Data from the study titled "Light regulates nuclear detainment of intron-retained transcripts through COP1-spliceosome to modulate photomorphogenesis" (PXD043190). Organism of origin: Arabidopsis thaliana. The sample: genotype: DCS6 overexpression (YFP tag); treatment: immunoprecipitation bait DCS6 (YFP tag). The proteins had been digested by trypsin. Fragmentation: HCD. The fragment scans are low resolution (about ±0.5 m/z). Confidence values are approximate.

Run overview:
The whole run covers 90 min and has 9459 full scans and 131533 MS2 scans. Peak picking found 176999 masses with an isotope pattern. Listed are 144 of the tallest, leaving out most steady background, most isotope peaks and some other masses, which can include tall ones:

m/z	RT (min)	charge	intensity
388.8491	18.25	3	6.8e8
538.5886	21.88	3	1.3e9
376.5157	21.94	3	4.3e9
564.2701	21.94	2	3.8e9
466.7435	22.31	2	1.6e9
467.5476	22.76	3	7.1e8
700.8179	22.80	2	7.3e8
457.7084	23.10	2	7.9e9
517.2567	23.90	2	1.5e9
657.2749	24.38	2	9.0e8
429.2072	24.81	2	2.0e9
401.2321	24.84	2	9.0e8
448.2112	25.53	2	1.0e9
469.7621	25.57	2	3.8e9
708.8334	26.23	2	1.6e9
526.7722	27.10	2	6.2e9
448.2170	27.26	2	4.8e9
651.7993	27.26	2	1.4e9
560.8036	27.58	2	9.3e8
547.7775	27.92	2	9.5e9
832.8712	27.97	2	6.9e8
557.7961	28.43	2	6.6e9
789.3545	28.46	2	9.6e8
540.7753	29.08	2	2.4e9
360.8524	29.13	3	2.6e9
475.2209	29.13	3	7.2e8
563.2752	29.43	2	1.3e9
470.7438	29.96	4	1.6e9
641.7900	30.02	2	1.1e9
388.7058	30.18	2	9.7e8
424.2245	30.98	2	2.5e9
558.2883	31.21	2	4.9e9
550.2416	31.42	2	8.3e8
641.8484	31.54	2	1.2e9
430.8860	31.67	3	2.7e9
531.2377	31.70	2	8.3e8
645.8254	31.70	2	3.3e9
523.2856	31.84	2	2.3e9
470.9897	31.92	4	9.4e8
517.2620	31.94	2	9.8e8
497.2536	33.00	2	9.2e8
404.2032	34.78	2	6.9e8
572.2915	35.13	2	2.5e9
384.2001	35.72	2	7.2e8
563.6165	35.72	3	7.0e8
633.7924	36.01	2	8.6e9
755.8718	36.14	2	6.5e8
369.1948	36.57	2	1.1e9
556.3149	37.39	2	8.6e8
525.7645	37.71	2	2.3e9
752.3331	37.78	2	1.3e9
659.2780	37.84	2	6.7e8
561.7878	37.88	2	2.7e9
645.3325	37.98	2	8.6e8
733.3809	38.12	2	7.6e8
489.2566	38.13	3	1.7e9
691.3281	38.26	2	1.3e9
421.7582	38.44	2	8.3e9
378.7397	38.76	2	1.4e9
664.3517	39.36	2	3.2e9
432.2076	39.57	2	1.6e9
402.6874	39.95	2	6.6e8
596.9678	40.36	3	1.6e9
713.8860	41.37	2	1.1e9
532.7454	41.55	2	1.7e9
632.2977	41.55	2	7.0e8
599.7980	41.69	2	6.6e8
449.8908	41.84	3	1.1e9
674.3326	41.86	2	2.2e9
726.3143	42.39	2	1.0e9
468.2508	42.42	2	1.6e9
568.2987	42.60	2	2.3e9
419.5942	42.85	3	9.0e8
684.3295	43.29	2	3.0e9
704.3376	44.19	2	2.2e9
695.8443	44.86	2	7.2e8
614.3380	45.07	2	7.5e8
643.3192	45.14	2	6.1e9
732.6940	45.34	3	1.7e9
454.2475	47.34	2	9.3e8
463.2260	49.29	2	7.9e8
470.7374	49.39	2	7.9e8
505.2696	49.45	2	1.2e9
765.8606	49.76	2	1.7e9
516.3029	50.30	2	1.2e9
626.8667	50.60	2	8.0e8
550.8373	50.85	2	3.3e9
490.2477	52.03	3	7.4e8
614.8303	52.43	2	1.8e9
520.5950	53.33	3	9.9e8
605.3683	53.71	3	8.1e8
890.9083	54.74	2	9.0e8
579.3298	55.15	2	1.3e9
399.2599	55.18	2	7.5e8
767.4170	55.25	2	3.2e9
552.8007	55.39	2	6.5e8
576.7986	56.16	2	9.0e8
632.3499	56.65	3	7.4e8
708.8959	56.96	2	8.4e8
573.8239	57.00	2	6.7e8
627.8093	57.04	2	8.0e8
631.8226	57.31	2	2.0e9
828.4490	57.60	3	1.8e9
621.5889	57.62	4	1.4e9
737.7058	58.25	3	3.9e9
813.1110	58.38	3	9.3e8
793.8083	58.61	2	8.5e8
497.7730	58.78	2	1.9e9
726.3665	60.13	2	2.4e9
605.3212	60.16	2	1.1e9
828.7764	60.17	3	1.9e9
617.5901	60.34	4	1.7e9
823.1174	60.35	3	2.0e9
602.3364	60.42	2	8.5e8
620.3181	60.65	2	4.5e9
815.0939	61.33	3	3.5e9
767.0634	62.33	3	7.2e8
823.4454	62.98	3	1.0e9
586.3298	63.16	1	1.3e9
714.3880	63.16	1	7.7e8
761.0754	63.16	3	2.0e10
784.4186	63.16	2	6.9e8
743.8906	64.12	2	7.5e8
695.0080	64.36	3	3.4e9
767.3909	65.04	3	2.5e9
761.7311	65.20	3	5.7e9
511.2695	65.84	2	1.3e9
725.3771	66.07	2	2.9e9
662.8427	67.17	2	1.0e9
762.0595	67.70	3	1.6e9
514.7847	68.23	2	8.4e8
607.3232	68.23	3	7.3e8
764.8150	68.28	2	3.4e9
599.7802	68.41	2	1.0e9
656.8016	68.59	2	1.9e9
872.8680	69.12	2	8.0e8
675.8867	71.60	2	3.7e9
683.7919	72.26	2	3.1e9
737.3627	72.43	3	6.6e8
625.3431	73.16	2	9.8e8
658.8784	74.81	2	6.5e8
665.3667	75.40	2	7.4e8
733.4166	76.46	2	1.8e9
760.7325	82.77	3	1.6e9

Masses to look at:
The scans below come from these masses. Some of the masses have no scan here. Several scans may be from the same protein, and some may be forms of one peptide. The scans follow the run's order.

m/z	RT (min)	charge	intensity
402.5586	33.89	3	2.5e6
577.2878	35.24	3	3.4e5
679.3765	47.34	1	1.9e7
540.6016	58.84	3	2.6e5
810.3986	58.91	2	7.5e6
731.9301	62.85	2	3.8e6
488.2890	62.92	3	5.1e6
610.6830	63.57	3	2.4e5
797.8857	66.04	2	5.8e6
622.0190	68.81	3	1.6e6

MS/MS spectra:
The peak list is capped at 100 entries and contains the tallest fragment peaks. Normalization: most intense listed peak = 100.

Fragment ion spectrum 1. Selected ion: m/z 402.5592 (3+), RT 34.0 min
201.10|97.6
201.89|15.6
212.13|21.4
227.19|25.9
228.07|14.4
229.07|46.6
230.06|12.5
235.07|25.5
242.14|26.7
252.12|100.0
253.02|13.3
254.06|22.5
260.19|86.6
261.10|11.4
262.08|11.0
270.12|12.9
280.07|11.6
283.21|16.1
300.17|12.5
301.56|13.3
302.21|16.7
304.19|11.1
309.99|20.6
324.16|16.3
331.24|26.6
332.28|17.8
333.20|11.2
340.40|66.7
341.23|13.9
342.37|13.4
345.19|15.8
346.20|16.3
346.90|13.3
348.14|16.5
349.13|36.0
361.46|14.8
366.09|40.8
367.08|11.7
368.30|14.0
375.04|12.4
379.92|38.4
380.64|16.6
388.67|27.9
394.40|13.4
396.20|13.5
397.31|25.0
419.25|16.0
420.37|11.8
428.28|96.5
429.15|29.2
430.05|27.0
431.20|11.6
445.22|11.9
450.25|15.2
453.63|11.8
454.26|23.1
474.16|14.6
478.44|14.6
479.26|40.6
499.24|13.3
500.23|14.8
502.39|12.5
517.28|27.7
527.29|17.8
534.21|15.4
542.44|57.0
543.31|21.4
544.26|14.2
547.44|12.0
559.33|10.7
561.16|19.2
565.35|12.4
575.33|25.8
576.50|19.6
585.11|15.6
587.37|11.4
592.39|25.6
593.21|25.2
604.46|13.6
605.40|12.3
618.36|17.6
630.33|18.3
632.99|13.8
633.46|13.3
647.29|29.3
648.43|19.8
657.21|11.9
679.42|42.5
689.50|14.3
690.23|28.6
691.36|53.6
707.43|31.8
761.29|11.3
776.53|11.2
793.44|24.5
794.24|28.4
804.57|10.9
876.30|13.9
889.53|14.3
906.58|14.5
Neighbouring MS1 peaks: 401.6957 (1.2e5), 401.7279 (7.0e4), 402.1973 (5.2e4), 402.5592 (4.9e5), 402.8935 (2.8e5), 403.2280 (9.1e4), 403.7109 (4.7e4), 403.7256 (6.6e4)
Best candidate: ADLINHNPAIK - firm, 99%
Annotated peaks:
  260.19 y2
  300.17 b3
  331.24 y3
  340.40 y6²⁺
  397.31 y7²⁺
  428.28 y4
  429.15 y4 M+1
  527.29 b5
  542.44 y5
  543.31 y5 M+1
  679.42 y6
  793.44 y7
  906.58 y8

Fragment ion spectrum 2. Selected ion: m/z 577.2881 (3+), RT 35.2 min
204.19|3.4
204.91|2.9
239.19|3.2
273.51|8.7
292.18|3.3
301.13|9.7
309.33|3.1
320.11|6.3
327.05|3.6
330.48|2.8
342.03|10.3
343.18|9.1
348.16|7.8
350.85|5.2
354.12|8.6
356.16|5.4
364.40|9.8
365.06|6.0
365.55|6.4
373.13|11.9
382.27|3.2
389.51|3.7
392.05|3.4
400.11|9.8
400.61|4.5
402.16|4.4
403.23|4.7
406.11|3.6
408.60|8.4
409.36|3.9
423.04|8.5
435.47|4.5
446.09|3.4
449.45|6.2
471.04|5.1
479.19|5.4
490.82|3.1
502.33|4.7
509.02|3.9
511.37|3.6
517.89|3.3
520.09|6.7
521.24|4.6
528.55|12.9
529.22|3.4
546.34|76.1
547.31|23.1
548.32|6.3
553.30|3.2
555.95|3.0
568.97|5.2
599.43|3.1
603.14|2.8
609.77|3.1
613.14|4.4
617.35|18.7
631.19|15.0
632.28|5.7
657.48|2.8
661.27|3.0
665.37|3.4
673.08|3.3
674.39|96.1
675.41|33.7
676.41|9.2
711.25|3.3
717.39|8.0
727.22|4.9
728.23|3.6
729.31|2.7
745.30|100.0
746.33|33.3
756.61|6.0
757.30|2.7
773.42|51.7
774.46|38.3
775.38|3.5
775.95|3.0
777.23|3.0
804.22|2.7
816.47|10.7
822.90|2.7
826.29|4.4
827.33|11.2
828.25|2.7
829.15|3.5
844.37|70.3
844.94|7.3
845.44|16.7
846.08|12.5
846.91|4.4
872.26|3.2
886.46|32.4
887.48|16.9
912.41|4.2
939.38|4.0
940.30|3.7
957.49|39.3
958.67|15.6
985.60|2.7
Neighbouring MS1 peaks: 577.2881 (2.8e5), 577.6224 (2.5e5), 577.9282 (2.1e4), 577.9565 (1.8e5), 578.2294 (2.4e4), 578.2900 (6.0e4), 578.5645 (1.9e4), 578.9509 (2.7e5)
Best candidate: YHTDNNVLVGAPTGSGK - firm, 99%
Annotated peaks:
  204.19 y2
  301.13 b2
  348.16 y4
  373.13 b6²⁺
  402.16 b3
  423.04 b7²⁺
  546.34 y6
  547.31 y6 M+1
  617.35 y7
  631.19 b5
  674.39 y8
  675.41 y8 M+1
  745.30 b6
  746.33 b6 M+1
  773.42 y9
  827.33 b7-NH3
  828.25 b7-NH3 M+1
  844.37 b7
  886.46 y10
  887.48 y10 M+1
  957.49 b8
  958.67 b8 M+1
  985.60 y11

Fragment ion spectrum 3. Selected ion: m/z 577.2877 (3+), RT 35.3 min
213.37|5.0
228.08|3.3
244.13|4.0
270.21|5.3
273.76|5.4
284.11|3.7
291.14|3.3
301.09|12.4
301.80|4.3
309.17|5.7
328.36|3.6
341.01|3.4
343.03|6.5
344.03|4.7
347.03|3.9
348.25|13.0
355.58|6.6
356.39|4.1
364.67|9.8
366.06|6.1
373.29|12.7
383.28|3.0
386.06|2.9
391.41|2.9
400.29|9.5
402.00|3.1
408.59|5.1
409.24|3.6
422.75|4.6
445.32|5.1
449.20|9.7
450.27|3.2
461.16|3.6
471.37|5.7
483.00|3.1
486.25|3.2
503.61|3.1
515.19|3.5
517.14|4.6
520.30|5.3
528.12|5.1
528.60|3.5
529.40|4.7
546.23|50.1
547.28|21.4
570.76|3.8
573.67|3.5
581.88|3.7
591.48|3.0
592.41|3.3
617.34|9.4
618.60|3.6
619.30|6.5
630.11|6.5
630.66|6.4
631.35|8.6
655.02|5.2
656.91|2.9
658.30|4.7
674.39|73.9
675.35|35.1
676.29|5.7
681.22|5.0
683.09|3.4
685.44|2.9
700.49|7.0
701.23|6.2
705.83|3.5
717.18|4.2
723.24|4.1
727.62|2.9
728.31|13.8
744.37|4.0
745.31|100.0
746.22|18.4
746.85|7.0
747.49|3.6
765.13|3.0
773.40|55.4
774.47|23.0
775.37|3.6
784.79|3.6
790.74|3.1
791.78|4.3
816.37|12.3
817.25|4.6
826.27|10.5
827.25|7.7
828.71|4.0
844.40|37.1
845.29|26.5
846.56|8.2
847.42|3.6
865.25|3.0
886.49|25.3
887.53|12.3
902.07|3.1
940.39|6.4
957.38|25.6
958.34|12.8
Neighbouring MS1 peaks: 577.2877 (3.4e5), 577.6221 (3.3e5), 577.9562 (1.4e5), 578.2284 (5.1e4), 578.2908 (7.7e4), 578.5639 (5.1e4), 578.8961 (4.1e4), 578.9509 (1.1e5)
The same precursor as scan 2 and at about the same time. Recurring here: that scan's b7, b8, y4, y6, y7, y8, y9 and y10.
Best candidate: YHTDNNVLVGAPTGSGK - firm, 99%
Annotated peaks:
  291.14 y3
  301.09 b2
  348.25 y4
  373.29 b6²⁺
  449.20 y5
  450.27 y5 M+1
  546.23 y6
  547.28 y6 M+1
  617.34 y7
  631.35 b5
  674.39 y8
  675.35 y8 M+1
  728.31 b6-NH3
  745.31 b6
  746.22 b6 M+1
  773.40 y9
  774.47 y9 M+1
  816.37 a7
  826.27 b7-H2O
  844.40 b7
  886.49 y10
  887.53 y10 M+1
  957.38 b8
  958.34 b8 M+1

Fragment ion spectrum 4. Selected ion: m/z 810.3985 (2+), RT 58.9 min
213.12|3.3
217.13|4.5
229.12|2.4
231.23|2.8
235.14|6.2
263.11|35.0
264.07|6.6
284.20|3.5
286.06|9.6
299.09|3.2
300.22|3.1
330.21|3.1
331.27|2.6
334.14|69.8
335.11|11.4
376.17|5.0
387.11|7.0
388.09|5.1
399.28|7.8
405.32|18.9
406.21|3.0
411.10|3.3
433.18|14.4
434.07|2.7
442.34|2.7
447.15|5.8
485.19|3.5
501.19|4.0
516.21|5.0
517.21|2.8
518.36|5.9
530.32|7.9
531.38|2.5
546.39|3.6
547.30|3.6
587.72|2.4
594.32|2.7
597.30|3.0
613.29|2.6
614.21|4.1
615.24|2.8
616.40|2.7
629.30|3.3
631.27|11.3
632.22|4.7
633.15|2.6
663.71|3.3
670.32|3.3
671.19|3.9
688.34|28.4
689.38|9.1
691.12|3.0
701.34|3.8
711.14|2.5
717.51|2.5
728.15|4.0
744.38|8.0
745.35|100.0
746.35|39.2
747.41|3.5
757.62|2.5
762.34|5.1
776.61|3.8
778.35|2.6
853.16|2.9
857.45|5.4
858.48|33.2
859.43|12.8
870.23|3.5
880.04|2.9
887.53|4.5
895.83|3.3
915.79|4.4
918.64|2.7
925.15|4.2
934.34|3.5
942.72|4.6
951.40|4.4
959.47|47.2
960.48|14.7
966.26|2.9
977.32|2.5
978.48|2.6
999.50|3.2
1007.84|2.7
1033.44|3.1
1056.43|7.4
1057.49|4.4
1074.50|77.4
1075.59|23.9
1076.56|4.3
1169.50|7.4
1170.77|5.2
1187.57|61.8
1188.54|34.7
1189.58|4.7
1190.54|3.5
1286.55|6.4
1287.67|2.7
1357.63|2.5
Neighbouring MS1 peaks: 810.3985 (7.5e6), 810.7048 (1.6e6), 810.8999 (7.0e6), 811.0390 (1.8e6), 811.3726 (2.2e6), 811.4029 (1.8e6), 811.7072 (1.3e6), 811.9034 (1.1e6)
Best candidate: FDAVLDTIGGPETER - firm, 99%
Annotated peaks:
  235.14 a2
  263.11 b2
  286.06 y2-H2O
  334.14 b3
  405.32 y3
  406.21 y3 M+1
  433.18 b4
  434.07 b4 M+1
  516.21 y4-H2O
  518.36 a5
  546.39 b5
  613.29 y5-H2O
  631.27 y5
  632.22 y5 M+1
  688.34 y6
  689.38 y6 M+1
  744.38 b7-H2O
  745.35 y7
  746.35 y7 M+1
  762.34 b7
  857.45 b8-H2O
  858.48 y8
  859.43 y8 M+1
  959.47 y9
  960.48 y9 M+1
  1074.50 y10
  1075.59 y10 M+1
  1187.57 y11
  1188.54 y11 M+1
  1357.63 y13

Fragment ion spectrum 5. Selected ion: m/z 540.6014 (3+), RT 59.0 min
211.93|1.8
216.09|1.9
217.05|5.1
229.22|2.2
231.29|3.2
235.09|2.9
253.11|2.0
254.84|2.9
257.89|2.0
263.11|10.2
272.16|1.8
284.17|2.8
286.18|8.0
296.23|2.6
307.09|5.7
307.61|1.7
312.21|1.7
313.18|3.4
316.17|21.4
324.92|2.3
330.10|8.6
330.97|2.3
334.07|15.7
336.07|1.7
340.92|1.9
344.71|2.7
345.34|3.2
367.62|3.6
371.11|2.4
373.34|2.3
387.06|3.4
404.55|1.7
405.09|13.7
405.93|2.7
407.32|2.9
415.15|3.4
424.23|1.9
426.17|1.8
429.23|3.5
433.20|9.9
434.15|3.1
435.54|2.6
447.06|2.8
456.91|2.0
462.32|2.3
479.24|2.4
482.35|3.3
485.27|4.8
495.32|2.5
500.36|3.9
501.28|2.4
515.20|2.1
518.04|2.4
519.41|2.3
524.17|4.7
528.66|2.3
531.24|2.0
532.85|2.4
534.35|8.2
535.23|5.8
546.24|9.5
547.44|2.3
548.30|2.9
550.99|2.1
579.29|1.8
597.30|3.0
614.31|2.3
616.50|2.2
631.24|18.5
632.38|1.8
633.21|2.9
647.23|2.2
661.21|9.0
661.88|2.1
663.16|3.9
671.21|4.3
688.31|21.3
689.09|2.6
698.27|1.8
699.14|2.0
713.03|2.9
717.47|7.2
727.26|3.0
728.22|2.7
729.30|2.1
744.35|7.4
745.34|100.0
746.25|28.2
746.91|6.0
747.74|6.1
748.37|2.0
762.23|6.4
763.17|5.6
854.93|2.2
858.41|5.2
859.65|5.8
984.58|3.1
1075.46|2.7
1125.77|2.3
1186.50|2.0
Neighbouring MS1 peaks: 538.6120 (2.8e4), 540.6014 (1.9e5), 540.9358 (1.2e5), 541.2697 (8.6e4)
The same neutral mass as scan 4, in a different charge state and at about the same time. Recurring here: that scan's b3, b4, b5, y3, y5, y6, y7 and y8.
Best candidate: FDAVLDTIGGPETER - firm, 99%
Annotated peaks:
  235.09 a2
  263.11 b2
  286.18 y2-H2O
  316.17 y5²⁺ or b3-H2O
  334.07 b3
  405.09 y3
  405.93 y3 M+1
  415.15 b4-H2O
  433.20 b4
  434.15 b4 M+1
  534.35 y4
  546.24 b5
  547.44 b5 M+1
  631.24 y5
  632.38 y5 M+1
  661.21 b6
  688.31 y6
  744.35 b7-H2O
  745.34 y7
  746.25 y7 M+1
  858.41 y8

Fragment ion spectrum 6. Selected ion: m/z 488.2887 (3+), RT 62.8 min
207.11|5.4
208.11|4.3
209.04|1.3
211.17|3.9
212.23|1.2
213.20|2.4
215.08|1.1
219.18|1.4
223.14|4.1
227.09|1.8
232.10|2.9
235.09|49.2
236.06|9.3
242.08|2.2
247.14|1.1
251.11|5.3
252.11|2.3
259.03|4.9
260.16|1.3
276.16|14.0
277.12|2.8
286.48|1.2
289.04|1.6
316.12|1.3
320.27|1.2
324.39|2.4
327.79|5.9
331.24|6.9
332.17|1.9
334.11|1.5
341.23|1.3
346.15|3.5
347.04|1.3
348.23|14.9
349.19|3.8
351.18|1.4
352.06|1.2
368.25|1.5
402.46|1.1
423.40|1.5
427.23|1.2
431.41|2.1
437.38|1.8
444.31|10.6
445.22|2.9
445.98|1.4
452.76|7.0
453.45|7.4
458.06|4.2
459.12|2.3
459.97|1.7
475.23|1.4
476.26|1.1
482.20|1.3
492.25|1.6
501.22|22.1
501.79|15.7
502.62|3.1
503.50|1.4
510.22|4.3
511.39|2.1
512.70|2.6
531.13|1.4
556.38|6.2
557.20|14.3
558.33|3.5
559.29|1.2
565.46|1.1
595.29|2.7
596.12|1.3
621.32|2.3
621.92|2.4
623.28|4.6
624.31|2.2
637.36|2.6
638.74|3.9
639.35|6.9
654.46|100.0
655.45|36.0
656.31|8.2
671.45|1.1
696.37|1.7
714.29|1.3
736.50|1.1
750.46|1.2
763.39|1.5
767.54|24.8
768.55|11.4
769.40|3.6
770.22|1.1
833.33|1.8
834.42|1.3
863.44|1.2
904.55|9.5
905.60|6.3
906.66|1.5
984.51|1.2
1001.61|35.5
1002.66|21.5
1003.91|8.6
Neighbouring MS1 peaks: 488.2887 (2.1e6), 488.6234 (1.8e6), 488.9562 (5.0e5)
Best candidate: SVFQPHLPIIVGR - firm, 99%
Annotated peaks:
  232.10 y2
  327.79 y6²⁺
  331.24 y3
  444.31 y4
  452.76 y8²⁺
  501.22 y9²⁺ or b9-H2O²⁺
  654.46 y6
  655.45 y6 M+1
  767.54 y7
  768.55 y7 M+1
  904.55 y8
  905.60 y8 M+1
  1001.61 y9
  1002.66 y9 M+1

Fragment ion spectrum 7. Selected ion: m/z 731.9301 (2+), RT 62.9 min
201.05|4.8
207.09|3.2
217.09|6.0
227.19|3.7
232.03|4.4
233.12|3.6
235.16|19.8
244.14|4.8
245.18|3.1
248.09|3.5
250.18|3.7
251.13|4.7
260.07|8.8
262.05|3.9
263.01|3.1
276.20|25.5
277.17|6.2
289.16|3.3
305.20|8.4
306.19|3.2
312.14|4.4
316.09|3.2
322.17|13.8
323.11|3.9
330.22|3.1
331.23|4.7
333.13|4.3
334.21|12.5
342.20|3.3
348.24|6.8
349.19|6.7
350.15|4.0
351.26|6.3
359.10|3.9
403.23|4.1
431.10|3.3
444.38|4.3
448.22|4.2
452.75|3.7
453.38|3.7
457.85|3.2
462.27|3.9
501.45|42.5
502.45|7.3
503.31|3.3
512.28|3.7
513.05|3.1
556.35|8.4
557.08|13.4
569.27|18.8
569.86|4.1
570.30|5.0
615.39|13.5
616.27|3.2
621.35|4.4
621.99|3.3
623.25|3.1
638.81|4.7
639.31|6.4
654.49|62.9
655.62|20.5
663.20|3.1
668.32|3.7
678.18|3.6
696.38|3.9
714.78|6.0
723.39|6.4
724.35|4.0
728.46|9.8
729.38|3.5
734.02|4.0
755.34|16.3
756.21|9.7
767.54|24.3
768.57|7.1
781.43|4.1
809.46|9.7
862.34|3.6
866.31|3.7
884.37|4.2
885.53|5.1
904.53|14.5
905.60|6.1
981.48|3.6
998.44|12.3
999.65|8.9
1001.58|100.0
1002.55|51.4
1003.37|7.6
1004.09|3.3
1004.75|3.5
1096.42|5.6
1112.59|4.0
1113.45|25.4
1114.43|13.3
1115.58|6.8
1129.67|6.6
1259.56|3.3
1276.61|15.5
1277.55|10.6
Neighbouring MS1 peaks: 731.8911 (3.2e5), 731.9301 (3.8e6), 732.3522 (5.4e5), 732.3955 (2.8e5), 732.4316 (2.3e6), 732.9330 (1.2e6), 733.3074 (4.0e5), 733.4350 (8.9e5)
Same neutral mass as scan 6, at another charge and at about the same time. The peaks in common include that scan's y2, y3, y4, y6, y7, y8 and y9.
Best candidate: SVFQPHLPIIVGR - firm, 99%
Annotated peaks:
  232.03 y2
  316.09 b3-H2O
  331.23 y3
  334.21 b3
  444.38 y4
  462.27 b4
  501.45 y9²⁺
  654.49 y6
  655.62 y6 M+1
  668.32 a6
  696.38 b6
  767.54 y7
  768.57 y7 M+1
  781.43 a7
  809.46 b7
  904.53 y8
  905.60 y8 M+1
  1001.58 y9
  1002.55 y9 M+1
  1129.67 y10
  1276.61 y11
  1277.55 y11 M+1

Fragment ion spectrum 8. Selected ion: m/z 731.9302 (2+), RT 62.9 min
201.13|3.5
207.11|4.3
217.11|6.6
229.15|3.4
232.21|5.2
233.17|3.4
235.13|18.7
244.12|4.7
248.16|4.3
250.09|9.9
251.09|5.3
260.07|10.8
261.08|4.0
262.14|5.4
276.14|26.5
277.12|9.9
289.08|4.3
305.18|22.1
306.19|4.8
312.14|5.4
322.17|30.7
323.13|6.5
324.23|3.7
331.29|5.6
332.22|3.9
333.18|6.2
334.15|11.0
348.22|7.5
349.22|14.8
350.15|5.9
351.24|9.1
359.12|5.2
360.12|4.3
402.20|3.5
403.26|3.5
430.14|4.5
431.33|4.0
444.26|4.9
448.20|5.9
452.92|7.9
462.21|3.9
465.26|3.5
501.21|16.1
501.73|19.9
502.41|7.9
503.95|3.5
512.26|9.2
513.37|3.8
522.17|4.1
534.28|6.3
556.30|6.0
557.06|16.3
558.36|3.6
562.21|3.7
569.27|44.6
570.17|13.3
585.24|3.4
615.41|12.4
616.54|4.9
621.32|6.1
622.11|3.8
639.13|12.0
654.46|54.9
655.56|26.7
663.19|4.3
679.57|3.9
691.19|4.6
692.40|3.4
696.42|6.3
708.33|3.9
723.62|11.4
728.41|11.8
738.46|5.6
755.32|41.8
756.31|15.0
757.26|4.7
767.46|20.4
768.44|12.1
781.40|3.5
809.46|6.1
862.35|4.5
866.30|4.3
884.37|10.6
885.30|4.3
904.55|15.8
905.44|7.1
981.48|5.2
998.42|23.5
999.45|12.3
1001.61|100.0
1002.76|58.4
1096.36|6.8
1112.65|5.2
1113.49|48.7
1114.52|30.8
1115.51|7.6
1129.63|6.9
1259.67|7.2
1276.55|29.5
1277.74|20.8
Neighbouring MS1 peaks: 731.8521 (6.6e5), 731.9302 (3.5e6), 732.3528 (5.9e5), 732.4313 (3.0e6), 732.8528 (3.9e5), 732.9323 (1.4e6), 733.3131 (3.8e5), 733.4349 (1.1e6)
The same precursor as scan 7 and at about the same time. Shared peaks include scan 7's b7, y2, y3, y6, y7, y8, y9 and y10.
Best candidate: SVFQPHLPIIVGR - firm, 99%
Annotated peaks:
  232.21 y2
  331.29 y3
  334.15 b3
  462.21 b4
  501.21 y9²⁺ or b9-H2O²⁺
  639.13 y11²⁺
  654.46 y6
  655.56 y6 M+1
  696.42 b6
  767.46 y7
  768.44 y7 M+1
  781.40 a7
  809.46 b7
  904.55 y8
  905.44 y8 M+1
  1001.61 y9
  1002.76 y9 M+1
  1112.65 y10-NH3
  1129.63 y10
  1259.67 y11-NH3

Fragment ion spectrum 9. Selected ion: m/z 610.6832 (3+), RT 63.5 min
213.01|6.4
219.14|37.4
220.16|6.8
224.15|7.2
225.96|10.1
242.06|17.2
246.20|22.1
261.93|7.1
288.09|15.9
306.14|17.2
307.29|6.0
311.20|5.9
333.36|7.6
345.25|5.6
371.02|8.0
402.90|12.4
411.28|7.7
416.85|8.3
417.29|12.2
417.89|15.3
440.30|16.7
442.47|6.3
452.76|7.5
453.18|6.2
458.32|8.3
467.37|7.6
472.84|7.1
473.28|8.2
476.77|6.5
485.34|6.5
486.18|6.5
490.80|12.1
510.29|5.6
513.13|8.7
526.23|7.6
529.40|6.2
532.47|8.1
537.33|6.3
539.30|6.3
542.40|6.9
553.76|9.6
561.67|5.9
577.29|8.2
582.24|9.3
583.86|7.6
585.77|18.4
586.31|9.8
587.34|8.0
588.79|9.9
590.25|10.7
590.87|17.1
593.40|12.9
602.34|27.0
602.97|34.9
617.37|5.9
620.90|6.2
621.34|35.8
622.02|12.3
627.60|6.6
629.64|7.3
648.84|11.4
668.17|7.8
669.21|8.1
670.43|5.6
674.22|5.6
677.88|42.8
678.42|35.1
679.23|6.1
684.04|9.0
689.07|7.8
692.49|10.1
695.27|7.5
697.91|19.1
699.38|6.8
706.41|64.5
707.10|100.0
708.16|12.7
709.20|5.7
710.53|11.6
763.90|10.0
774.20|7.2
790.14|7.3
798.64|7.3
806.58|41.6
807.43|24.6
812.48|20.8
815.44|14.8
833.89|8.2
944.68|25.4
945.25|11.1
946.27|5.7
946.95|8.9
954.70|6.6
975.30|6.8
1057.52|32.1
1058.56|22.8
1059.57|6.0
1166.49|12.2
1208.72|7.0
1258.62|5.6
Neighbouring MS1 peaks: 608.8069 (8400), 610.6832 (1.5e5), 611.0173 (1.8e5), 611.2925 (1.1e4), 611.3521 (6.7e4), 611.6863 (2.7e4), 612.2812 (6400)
Best candidate: FASLGPSILENDKLVVK - firm, 99%
Annotated peaks:
  219.14 b2
  246.20 y2
  288.09 b3-H2O
  306.14 b3
  345.25 y3
  440.30 y4-H2O
  458.32 y4
  472.84 y8²⁺
  529.40 y9²⁺
  585.77 y10²⁺
  677.88 y12²⁺
  706.41 y13²⁺
  806.58 y15²⁺
  815.44 y7
  944.68 y8
  1057.52 y9
  1058.56 y9 M+1

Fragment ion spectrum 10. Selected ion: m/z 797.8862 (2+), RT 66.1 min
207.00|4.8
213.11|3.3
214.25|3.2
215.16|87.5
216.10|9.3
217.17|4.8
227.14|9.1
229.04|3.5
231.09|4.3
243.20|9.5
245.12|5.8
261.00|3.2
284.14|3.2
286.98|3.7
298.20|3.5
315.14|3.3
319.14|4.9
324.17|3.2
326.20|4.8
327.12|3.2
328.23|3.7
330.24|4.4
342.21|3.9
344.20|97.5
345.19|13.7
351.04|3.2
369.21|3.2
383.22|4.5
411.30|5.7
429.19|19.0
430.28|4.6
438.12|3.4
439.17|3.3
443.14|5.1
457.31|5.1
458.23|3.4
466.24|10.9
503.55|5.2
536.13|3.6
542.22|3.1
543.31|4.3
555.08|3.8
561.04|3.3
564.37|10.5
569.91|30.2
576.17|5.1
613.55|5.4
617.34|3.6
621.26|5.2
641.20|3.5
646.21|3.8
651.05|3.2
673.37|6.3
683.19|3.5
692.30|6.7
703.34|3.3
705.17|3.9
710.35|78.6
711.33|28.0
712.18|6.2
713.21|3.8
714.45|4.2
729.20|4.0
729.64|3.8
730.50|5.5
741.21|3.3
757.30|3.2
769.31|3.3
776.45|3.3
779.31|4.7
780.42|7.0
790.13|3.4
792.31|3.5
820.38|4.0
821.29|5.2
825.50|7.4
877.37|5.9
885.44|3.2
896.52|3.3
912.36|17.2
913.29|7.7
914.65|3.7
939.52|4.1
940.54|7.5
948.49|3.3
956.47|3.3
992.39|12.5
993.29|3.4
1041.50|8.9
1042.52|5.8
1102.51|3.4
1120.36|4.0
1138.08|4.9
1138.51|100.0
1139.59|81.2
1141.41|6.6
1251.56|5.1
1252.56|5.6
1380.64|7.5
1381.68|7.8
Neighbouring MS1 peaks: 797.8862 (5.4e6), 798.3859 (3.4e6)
Best candidate: TIEIPESDPFFGDK - firm, 99%
Annotated peaks:
  215.16 b2
  245.12 y2-NH3
  319.14 y3
  326.20 b3-H2O
  344.20 b3
  429.19 a4
  457.31 b4
  466.24 y4
  569.91 y10²⁺
  692.30 y6-H2O
  710.35 y6
  711.33 y6 M+1
  885.44 b8
  912.36 y8
  913.29 y8 M+1
  1041.50 y9
  1042.52 y9 M+1
  1138.51 y10
  1139.59 y10 M+1
  1251.56 y11
  1380.64 y12
  1381.68 y12 M+1

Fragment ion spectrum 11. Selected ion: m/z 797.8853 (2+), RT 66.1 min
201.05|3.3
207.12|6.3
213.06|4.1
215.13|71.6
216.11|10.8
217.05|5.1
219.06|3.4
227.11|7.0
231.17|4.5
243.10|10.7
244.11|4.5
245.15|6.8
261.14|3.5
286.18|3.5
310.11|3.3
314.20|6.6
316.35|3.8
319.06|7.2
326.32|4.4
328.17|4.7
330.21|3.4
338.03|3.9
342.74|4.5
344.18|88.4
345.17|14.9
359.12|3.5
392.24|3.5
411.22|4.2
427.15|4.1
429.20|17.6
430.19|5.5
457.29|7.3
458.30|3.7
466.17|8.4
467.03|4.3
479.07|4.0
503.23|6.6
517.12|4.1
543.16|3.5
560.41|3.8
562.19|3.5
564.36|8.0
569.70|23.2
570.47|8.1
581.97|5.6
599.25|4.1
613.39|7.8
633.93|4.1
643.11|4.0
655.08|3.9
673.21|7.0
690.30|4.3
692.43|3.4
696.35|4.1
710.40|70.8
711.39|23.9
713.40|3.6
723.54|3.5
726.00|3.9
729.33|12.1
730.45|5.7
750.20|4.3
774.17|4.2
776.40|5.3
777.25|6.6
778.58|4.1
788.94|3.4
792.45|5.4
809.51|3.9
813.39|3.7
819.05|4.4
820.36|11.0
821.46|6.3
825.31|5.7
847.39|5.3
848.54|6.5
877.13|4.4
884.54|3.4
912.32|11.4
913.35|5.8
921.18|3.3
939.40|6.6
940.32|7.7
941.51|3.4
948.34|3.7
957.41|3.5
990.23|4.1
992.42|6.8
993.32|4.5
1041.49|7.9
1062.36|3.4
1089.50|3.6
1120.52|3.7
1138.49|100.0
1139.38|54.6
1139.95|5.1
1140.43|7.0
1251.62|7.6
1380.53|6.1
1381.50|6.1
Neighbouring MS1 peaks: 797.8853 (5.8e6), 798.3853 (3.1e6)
The same precursor as scan 10 and at about the same time. Shared peaks include that scan's b4, y4, y6, y8, y9, y10, y10²⁺ and y11.
Best candidate: TIEIPESDPFFGDK - firm, 99%
Annotated peaks:
  215.13 b2
  245.15 y2-NH3
  344.18 b3
  429.20 a4
  457.29 b4
  466.17 y4
  569.70 y10²⁺
  613.39 y5
  692.43 y6-H2O
  710.40 y6
  711.39 y6 M+1
  825.31 y7
  912.32 y8
  913.35 y8 M+1
  1041.49 y9
  1120.52 y10-H2O
  1138.49 y10
  1139.38 y10 M+1
  1251.62 y11

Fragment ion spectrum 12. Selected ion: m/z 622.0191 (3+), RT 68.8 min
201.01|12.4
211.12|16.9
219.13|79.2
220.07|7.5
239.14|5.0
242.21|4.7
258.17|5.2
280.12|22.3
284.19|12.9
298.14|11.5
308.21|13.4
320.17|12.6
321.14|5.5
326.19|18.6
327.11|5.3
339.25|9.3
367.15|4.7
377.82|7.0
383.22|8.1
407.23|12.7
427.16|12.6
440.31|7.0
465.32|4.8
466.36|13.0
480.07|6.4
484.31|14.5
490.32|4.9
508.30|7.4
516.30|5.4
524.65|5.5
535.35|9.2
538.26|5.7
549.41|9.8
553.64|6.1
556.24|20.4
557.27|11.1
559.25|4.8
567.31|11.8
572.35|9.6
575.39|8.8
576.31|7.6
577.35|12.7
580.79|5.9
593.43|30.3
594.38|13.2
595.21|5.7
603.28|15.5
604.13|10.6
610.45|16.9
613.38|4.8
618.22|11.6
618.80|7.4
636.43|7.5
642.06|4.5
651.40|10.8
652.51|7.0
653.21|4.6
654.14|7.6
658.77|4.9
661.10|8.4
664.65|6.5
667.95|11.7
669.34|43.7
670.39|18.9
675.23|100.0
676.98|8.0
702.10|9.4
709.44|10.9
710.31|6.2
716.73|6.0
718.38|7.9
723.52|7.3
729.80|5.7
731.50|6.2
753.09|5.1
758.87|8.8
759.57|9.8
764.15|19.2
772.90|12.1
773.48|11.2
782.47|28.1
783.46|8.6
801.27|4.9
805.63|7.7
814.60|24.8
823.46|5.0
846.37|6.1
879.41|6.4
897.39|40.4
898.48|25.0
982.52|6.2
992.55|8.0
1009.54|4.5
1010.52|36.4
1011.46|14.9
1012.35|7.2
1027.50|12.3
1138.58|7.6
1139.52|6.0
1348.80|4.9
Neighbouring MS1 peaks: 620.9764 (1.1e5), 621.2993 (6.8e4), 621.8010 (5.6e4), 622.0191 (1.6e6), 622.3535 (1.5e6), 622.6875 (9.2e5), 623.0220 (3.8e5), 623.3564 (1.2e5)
Best candidate: TSHTELLDLKPLPVTSL - firm, 99%
Annotated peaks:
  219.13 y2
  298.14 a3
  308.21 b3-H2O
  320.17 y3
  326.19 b3
  427.16 b4
  484.31 y9²⁺
  516.30 y5
  538.26 b5-H2O
  556.24 b5
  618.22 b11²⁺
  651.40 b6-H2O
  669.34 b6
  670.39 b6 M+1
  675.23 b12²⁺
  723.52 b13²⁺
  764.15 b14-H2O²⁺
  772.90 b14²⁺
  782.47 b7
  783.46 b7 M+1
  814.60 b15-H2O²⁺
  823.46 b15²⁺
  879.41 b8-H2O
  897.39 b8
  898.48 b8 M+1
  992.55 b9-H2O
  1010.52 b9
  1011.46 b9 M+1
  1138.58 b10
  1139.52 b10 M+1
  1348.80 b12

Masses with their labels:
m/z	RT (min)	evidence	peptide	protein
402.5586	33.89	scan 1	ADLINHNPAIK	LSMT-L
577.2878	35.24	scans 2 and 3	YHTDNNVLVGAPTGSGK	BRR2C
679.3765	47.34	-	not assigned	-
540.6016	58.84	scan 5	FDAVLDTIGGPETER	Zinc-binding dehydrogenase, putative (Q8LBA4)
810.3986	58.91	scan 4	FDAVLDTIGGPETER	Zinc-binding dehydrogenase, putative (Q8LBA4)
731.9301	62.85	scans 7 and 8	SVFQPHLPIIVGR	Zinc-binding dehydrogenase, putative (Q8LBA4)
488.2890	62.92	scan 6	SVFQPHLPIIVGR	Zinc-binding dehydrogenase, putative (Q8LBA4)
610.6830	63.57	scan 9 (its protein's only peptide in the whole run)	FASLGPSILENDKLVVK	PAH2 (rests on one peptide)
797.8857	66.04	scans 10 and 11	TIEIPESDPFFGDK	LSMT-L
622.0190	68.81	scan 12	TSHTELLDLKPLPVTSL	BRR2C

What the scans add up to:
- Scans 1, 10 and 11: 2 peptides of [Fructose-bisphosphate aldolase]-lysine N-methyltransferase, chloroplastic (LSMT-L, Q9XI84). These scans cover residues 233-243 and 309-322 of its 482 residues.
- Scans 2, 3 and 12: 2 peptides of DExH-box ATP-dependent RNA helicase DExH14 (BRR2C, Q9FNQ1). These scans cover residues 1326-1342 and 1368-1384 of its 2157 residues.
- Scans 4, 5, 6, 7 and 8: 2 peptides of Zinc-binding dehydrogenase, putative (Q8LBA4). These scans cover residues 85-97 and 241-255 of its 366 residues.